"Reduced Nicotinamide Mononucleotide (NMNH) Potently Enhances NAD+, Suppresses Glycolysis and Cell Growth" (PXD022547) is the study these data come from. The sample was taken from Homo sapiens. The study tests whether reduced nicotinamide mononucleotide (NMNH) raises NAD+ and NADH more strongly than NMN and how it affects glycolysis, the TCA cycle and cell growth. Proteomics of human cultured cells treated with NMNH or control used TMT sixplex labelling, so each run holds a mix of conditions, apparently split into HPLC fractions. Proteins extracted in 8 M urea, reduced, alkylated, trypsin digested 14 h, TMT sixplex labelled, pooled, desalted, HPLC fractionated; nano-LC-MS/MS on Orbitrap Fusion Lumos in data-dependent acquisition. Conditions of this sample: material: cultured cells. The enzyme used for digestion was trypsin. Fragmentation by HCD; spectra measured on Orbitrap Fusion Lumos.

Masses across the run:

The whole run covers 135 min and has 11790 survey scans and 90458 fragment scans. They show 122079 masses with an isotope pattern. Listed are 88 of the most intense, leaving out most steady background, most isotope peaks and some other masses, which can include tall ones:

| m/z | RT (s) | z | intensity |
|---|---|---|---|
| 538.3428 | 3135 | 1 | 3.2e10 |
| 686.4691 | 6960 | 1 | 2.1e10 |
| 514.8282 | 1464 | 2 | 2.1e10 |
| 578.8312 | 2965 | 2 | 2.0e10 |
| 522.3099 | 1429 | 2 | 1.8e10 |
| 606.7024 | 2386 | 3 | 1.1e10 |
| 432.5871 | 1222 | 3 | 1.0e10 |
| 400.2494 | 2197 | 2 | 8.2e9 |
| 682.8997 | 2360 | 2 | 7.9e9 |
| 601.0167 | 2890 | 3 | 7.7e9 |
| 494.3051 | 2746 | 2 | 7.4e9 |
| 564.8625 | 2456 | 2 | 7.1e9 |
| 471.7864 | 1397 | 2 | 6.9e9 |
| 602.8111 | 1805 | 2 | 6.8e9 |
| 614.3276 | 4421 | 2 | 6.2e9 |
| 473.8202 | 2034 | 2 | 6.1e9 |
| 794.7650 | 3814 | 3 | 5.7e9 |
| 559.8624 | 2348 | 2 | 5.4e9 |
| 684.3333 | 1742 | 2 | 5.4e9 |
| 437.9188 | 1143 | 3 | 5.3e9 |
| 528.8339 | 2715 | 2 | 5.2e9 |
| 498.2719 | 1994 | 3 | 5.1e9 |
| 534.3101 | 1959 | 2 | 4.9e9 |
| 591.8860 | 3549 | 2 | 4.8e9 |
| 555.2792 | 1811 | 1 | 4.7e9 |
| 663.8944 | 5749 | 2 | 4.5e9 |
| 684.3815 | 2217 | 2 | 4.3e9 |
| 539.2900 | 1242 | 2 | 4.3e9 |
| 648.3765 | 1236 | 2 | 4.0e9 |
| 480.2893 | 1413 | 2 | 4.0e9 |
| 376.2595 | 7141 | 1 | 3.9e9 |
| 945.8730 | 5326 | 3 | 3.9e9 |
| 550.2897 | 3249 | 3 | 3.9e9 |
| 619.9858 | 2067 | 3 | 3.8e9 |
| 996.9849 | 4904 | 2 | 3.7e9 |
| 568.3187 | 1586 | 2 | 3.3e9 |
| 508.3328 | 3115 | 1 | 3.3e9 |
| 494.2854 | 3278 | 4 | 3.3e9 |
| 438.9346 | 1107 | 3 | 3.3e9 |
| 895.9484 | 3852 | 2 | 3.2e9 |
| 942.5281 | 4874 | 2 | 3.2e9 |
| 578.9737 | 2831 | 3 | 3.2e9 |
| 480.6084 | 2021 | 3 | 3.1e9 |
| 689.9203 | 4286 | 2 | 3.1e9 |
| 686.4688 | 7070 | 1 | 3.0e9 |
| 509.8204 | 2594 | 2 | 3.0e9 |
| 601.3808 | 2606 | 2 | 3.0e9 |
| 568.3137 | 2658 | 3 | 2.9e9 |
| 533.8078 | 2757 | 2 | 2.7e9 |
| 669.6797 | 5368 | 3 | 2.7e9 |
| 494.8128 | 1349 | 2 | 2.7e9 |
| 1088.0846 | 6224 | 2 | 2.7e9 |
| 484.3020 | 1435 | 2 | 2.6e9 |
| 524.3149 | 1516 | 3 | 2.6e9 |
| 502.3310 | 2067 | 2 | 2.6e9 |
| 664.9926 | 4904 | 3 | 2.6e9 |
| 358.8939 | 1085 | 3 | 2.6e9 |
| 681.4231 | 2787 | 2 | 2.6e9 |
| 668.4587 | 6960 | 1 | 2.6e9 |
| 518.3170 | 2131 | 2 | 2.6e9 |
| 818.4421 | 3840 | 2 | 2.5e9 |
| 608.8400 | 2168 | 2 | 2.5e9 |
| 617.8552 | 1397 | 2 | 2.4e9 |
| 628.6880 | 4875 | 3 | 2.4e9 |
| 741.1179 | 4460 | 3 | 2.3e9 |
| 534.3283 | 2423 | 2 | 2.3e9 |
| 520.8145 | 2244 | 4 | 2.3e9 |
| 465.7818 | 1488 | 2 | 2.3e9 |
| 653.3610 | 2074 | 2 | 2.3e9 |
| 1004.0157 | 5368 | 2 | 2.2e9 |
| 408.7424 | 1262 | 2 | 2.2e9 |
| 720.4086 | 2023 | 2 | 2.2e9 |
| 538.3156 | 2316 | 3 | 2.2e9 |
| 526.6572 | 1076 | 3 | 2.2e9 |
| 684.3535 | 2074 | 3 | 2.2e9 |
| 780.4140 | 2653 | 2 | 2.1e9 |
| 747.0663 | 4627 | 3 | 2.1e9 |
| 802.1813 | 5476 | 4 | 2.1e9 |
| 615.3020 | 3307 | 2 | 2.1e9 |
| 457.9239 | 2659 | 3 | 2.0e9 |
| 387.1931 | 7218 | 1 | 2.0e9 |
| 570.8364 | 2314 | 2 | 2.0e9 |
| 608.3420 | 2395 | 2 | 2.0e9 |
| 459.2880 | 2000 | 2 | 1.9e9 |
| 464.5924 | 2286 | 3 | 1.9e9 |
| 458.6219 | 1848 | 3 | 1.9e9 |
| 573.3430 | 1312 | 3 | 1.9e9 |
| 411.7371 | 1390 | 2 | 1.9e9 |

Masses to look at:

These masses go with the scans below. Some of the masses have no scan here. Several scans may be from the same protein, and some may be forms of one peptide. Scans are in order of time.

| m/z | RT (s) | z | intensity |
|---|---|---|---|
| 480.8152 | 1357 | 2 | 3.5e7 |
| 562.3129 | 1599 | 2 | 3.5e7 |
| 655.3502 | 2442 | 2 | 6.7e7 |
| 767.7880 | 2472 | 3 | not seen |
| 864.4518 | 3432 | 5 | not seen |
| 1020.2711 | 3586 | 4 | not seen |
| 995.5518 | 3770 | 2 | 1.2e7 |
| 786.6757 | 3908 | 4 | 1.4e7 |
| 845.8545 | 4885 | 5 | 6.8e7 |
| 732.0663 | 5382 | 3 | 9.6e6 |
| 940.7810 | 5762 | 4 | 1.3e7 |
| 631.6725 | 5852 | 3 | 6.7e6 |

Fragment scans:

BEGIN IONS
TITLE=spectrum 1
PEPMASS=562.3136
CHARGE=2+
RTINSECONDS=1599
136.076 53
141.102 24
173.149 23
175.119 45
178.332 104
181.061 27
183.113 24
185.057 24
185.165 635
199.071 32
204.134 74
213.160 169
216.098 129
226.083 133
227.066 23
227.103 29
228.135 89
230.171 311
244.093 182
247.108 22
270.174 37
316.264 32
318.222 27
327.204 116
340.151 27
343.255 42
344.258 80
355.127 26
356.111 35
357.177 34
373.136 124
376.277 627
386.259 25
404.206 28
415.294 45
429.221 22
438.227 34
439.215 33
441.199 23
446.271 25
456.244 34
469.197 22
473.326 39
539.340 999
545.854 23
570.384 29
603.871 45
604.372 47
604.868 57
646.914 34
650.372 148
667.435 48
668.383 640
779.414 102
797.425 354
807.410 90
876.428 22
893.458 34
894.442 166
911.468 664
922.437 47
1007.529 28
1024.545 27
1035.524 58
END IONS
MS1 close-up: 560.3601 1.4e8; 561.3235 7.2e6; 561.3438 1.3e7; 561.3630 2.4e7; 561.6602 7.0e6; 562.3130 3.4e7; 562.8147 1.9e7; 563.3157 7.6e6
Assigned peaks: 376.277: y1 | 539.340: y2 | 668.383: y3 | 797.425: y4 | 911.468: y5 | 1024.545: y6 | 213.160: b2 | 327.204: b3 | 456.244: b4 | 650.372: y3-H2O | 779.414: y4-H2O | 893.458: y5-H2O | 894.442: y5-NH3 | 1007.529: y6-NH3 | 439.215: b4-NH3 | 185.165: a2 | 216.098: internal-NE-CO | 226.083: internal-NE-H2O | 228.135: internal-IN | 244.093: internal-NE | 355.127: internal-NEE-H2O | 357.177: internal-INE | 373.136: internal-NEE | 136.076: immonium Y | 230.171: intact tag
Peptide call: VINEEYK(+229.16), confident
Protein: Histone-binding protein RBBP7 (RBBP7, Q16576) (or a close relative)

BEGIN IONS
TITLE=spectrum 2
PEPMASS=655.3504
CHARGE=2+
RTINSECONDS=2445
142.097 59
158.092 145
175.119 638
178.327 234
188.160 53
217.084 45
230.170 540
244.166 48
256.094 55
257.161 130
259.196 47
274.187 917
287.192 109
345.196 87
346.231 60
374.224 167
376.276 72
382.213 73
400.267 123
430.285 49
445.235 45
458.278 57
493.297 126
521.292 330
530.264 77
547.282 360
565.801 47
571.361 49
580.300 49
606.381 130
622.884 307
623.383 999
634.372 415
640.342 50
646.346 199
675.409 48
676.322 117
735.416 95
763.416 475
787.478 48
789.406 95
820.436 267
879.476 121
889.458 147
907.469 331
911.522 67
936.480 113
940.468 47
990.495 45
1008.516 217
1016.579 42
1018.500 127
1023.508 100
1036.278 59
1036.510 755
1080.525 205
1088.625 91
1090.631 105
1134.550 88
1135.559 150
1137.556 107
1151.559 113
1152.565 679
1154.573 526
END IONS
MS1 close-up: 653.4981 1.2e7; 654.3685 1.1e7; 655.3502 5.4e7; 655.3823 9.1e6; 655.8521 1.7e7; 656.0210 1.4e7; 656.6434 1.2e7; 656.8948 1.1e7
Assigned peaks: 175.119: y1 | 274.187: y2 | 547.282: y5 | 676.322: y6 | 789.406: y7 | 936.480: y8 | 1023.508: y9 | 287.192: b1 | 374.224: b2 | 521.292: b3 | 634.372: b4 | 763.416: b5 | 820.436: b6 | 907.469: b7 | 1036.510: b8 | 158.092: y1-NH3 | 257.161: y2-NH3 | 530.264: y5-NH3 | 889.458: b7-H2O | 1018.500: b8-H2O | 259.196: a1 | 346.231: a2 | 493.297: a3 | 606.381: a4 | 735.416: a5 | 879.476: a7 | 1008.516: a8 | 646.346: precursor-H2O++ | 230.170: intact tag
Peptide call: (+229.16)-GSFLEGSEVR, confident
Protein: Eukaryotic translation initiation factor 2D (EIF2D, P41214)

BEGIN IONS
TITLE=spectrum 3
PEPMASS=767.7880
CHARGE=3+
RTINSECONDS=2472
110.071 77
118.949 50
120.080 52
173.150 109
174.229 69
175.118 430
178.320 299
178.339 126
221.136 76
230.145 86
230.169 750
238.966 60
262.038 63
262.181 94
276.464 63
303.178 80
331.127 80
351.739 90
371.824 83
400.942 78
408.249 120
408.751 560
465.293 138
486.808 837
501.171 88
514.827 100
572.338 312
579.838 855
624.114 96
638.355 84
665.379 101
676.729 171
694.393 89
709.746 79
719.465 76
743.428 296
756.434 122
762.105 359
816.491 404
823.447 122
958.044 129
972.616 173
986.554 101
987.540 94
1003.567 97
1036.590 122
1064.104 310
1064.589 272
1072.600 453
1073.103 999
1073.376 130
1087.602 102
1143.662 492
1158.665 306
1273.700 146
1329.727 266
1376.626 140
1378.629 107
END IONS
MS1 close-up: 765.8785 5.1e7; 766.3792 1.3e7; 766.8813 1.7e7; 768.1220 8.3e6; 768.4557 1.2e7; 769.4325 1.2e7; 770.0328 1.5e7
Assigned peaks: 175.118: y1 | 972.616: y6 | 486.808: y6++ | 1158.665: y8 | 579.838: y8++ | 1273.700: y9 | 743.428: y11++ | 816.491: b3 | 408.751: b3++ | 465.293: b4++ | 514.827: b5++ | 1143.662: b6 | 572.338: b6++ | 1329.727: b8 | 665.379: b8++ | 958.044: b11++ | 1064.104: b13++ | 762.105: precursor-NH3+++ | 230.169: intact tag
Peptide call: (+229.16)-K(+229.16)NDLVDADNK(+229.16)NLVR, confident
Protein: Eukaryotic translation initiation factor 2D (EIF2D, P41214)

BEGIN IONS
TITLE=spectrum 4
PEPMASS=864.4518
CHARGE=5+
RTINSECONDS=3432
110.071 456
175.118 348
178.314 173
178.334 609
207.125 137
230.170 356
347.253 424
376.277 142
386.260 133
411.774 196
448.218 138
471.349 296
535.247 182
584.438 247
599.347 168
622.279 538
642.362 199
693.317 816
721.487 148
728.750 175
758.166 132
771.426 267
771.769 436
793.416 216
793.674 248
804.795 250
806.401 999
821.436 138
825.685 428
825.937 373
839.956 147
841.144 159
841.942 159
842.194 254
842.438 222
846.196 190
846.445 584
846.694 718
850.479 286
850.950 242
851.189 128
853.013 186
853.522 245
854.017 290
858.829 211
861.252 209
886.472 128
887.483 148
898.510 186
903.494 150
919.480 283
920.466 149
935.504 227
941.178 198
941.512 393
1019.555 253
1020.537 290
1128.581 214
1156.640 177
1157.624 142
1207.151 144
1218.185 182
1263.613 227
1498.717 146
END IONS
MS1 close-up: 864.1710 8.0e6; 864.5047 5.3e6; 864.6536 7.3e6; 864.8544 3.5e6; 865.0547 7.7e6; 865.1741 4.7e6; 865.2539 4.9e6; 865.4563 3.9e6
Assigned peaks: 175.118: y1 | 448.218: y4 | 535.247: y5 | 622.279: y6 | 693.317: y7 | 806.401: y8 | 919.480: y9 | 1020.537: y10 | 1263.613: y12 | 471.349: b2 | 584.438: b3 | 721.487: b4 | 411.774: b5++ | 728.750: b14+++ | 1156.640: b15++ | 771.426: b15+++ | 941.178: b19+++ | 110.071: immonium H | 230.170: intact tag | 941.512: b19+++ isotope
Peptide call: LK(+229.16)LHTFESHK(+229.16)DEIFQVHWSPHNETILASSGTDR, confident
Protein: Histone-binding protein RBBP7 (RBBP7, Q16576)

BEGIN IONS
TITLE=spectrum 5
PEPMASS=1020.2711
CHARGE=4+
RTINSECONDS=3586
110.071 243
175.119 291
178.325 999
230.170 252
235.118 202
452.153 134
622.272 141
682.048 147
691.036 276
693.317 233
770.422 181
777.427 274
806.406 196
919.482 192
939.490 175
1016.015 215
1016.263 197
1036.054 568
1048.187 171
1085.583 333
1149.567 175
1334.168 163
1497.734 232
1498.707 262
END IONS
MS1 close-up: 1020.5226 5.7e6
Assigned peaks: 175.119: y1 | 622.272: y6 | 693.317: y7 | 806.406: y8 | 919.482: y9 | 1149.567: y11 | 1497.734: y14 | 777.427: b9++ | 1036.054: b13++ | 691.036: b13+++ | 1085.583: b14++ | 235.118: internal-PH | 110.071: immonium H | 230.170: intact tag
Peptide call: (+229.16)-LHTFESHK(+229.16)DEIFQVHWSPHNETILASSGTDR with an M+1 precursor, probable
Protein: Histone-binding protein RBBP7 (RBBP7, Q16576)

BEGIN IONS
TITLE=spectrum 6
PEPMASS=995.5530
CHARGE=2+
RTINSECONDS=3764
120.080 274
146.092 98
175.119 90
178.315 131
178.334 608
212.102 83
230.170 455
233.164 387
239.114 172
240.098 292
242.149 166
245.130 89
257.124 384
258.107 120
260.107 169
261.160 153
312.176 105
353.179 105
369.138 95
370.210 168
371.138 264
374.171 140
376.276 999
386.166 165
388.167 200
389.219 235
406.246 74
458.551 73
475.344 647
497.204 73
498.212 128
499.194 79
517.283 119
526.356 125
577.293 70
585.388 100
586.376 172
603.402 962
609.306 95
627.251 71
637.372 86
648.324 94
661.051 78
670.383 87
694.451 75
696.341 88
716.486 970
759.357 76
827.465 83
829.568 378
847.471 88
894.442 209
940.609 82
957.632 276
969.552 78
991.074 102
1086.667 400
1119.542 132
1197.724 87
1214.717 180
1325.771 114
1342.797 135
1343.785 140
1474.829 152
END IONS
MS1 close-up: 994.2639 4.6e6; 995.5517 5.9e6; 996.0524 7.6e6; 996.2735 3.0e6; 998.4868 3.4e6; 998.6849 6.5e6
Assigned peaks: 376.276: y1 | 475.344: y2 | 603.402: y3 | 716.486: y4 | 829.568: y5 | 957.632: y6 | 1086.667: y7 | 1214.717: y8 | 1342.797: y9 | 261.160: b2 | 389.219: b3 | 517.283: b4 | 648.324: b5 | 586.376: y3-NH3 | 940.609: y6-NH3 | 1325.771: y9-NH3 | 759.357: b6-NH3 | 233.164: a2 | 240.098: internal-QE-H2O | 242.149: internal-LQ | 257.124: internal-QQ | 258.107: internal-QE | 260.107: internal-QM | 370.210: internal-LQQ | 386.166: internal-QQE | 388.167: internal-QQM | 120.080: immonium F | 230.170: intact tag
Peptide call: FLQQMQQEQIIQVK(+229.16), confident
Protein: Eukaryotic translation initiation factor 2D (EIF2D, P41214)

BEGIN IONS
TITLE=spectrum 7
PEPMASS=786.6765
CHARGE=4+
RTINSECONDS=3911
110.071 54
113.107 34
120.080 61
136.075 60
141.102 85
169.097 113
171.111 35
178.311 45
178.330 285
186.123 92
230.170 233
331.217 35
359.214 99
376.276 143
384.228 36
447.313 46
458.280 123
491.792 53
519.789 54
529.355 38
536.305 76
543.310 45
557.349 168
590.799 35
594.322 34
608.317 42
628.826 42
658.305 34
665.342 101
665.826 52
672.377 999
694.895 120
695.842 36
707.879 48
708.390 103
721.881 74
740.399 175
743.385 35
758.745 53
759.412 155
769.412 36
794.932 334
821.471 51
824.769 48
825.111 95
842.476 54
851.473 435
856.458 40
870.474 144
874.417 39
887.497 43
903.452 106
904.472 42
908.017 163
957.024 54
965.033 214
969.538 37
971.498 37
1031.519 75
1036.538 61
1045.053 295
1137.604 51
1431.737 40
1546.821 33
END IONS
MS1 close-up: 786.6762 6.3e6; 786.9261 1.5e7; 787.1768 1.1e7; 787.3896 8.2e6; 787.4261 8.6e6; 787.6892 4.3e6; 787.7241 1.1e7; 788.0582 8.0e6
Assigned peaks: 376.276: y1 | 608.317: y8++ | 851.473: y10++ | 908.017: y11++ | 458.280: b2 | 965.033: b12++ | 842.476: y10-H2O++ | 110.071: immonium H | 230.170: intact tag
Peptide call: (+229.16)-LDPILC(+57.02)DC(+57.02)ILEK(+229.16)NEQHTVMK(+229.16), likely
Protein: Eukaryotic translation initiation factor 2D (EIF2D, P41214), if the peptide is right

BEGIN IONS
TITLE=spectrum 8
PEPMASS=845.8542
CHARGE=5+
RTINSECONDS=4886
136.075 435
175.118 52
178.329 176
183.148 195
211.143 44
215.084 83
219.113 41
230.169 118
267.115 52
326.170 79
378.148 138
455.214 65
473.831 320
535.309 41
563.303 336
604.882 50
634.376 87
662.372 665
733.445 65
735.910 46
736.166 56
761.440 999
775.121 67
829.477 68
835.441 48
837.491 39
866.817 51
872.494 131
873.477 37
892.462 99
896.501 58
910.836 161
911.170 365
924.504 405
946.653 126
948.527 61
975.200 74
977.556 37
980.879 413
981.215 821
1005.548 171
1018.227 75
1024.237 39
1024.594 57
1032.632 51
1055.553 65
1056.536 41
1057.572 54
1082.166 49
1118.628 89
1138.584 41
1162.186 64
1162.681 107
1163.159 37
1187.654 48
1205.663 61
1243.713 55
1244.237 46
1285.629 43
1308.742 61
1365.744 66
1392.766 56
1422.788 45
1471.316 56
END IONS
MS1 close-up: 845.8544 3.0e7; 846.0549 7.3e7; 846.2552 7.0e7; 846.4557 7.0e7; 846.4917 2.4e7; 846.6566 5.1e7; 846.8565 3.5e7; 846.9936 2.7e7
Assigned peaks: no ion series assigned
Peptide call: no peptide assigned

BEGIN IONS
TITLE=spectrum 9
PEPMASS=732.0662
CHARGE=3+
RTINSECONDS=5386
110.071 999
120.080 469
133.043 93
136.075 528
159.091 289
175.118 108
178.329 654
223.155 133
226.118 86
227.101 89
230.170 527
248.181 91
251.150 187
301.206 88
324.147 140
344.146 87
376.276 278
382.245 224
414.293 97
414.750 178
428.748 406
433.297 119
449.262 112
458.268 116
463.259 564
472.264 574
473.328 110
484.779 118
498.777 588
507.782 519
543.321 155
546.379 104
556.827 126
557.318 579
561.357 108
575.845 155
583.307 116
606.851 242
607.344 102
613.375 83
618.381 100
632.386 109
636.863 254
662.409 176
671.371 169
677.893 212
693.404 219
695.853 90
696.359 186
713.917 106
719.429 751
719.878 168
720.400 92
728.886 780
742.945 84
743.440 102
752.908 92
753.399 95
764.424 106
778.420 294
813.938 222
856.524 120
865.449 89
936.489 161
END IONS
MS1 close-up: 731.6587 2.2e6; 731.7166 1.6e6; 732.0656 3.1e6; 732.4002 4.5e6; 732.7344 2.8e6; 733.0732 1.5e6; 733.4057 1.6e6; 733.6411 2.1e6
Assigned peaks: 382.245: y3 | 301.206: b1 | 414.293: b2 | 561.357: b3 | 662.409: b4 | 719.429: b5 | 428.748: b6++ | 472.264: b7++ | 507.782: b8++ | 557.318: b9++ | 606.851: b10++ | 671.371: b11++ | 728.886: b12++ | 778.420: b13++ | 813.938: b14++ | 463.259: b7-H2O++ | 498.777: b8-H2O++ | 719.878: b12-H2O++ | 223.155: internal-HL-CO | 251.150: internal-HL | 324.147: internal-WH | 344.146: internal-VED | 110.071: immonium H | 120.080: immonium F | 159.091: immonium W | 230.170: intact tag
Peptide call: (+229.16)-AIFTGHSAVVEDVAWHLL, confident
Protein: Histone-binding protein RBBP7 (RBBP7, Q16576)

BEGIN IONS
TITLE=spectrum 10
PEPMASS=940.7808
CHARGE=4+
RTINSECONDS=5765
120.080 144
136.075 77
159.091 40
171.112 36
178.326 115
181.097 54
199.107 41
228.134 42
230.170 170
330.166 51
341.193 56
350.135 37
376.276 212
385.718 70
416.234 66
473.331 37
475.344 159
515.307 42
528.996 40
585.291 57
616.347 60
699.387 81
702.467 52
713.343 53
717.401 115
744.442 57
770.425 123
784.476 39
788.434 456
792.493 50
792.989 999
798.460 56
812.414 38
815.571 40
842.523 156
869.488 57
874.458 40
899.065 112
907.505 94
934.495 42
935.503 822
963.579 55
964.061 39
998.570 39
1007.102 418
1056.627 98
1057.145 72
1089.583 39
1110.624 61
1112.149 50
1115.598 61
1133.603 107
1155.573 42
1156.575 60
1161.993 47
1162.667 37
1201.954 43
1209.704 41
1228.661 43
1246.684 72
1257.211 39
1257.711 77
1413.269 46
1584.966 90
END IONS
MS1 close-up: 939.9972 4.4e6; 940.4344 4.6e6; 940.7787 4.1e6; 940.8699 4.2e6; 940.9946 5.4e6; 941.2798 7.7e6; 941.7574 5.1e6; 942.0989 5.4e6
Assigned peaks: 376.276: y1 | 475.344: y2 | 702.467: y4 | 1584.966: y10 | 792.989: y10++ | 528.996: y10+++ | 842.523: y11++ | 899.065: y12++ | 963.579: y13++ | 1007.102: y14++ | 1056.627: y15++ | 1257.211: y19++ | 416.234: b2 | 515.307: b3 | 616.347: b4 | 717.401: b5 | 788.434: b6 | 935.503: b7 | 1133.603: b9 | 1246.684: b10 | 784.476: y10-NH3++ | 1112.149: y16-NH3++ | 699.387: b5-H2O | 770.425: b6-H2O | 1115.598: b9-H2O | 1228.661: b10-H2O | 907.505: a7 | 171.112: internal-LG | 181.097: internal-PT-H2O | 199.107: internal-PT | 228.134: internal-QV | 330.166: internal-SEL | 585.291: internal-PTLGTD | 120.080: immonium F | 230.170: intact tag | 1257.711: y19++ isotope
Peptide call: (+229.16)-ADVTTAFPTLGTDQVSELVPGK(+229.16)EELNIVK(+229.16) with an M+1 precursor, confident
Protein: Eukaryotic translation initiation factor 2D (EIF2D, P41214)

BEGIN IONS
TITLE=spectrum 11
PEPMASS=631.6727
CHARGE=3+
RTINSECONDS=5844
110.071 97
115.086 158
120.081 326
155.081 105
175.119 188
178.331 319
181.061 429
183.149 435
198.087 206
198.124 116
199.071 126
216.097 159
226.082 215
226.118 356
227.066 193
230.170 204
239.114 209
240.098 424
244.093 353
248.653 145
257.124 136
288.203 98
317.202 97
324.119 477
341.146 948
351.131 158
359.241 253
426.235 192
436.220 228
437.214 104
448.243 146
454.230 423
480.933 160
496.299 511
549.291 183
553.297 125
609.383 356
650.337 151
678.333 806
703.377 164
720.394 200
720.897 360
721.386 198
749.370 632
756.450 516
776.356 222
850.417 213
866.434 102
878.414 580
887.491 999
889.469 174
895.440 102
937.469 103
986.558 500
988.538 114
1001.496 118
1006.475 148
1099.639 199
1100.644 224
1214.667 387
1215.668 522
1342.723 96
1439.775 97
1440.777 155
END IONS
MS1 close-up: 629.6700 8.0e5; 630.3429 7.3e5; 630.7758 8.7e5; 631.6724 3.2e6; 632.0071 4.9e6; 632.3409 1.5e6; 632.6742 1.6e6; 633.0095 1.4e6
Assigned peaks: 175.119: y1 | 288.203: y2 | 359.241: y3 | 496.299: y4 | 248.653: y4++ | 609.383: y5 | 756.450: y6 | 887.491: y7 | 986.558: y8 | 1099.639: y9 | 1214.667: y10 | 1342.723: y11 | 1439.775: y12 | 720.394: y12++ | 244.093: b2 | 341.146: b3 | 454.230: b4 | 226.082: b2-H2O | 227.066: b2-NH3 | 324.119: b3-NH3 | 436.220: b4-H2O | 776.356: b7-H2O | 216.097: a2 | 426.235: a4 | 198.124: internal-PQ-CO | 226.118: internal-PQ | 553.297: internal-PQDLV | 110.071: immonium H | 120.081: immonium F | 1100.644: y9 isotope | 1215.668: y10 isotope | 1440.777: y12 isotope
Peptide call: QDPLPQDLVMFLHALR, confident
Protein: Pseudouridylate synthase RPUSD2 (RPUSD2, Q8IZ73)

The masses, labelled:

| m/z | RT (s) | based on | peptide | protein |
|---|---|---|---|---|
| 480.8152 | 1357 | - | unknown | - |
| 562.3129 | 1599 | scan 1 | VINEEYK(+229.16) | RBBP7 (or a close relative) |
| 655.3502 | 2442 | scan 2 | (+229.16)-GSFLEGSEVR | EIF2D |
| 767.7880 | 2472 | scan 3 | (+229.16)-K(+229.16)NDLVDADNK(+229.16)NLVR | EIF2D |
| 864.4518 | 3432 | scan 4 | LK(+229.16)LHTFESHK(+229.16)DEIFQVHWSPHNETILASSGTDR | RBBP7 |
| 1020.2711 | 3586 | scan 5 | (+229.16)-LHTFESHK(+229.16)DEIFQVHWSPHNETILASSGTDR with an M+1 precursor | RBBP7 |
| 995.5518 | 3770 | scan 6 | FLQQMQQEQIIQVK(+229.16) | EIF2D |
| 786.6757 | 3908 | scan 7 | (+229.16)-LDPILC(+57.02)DC(+57.02)ILEK(+229.16)NEQHTVMK(+229.16) (uncertain) | EIF2D, if the peptide is right |
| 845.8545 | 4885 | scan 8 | unknown | - |
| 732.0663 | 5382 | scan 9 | (+229.16)-AIFTGHSAVVEDVAWHLL | RBBP7 |
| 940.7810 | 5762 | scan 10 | (+229.16)-ADVTTAFPTLGTDQVSELVPGK(+229.16)EELNIVK(+229.16) with an M+1 precursor | EIF2D |
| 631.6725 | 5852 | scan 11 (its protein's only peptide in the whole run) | QDPLPQDLVMFLHALR | RPUSD2 (rests on one peptide) |

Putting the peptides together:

- Scans 1, 4, 5 and 9: 4 peptides of Histone-binding protein RBBP7 (RBBP7, Q16576). These scans cover residues 15-21, 220-237 and 307-339 of its 425 residues. 1 of the peptides could also come from a close relative.
- Scans 2, 3, 6 and 10: 4 peptides of Eukaryotic translation initiation factor 2D (EIF2D, P41214). These scans cover residues 24-52, 320-333, 403-412 and 421-434 of its 584 residues. Scan 7 may belong here too.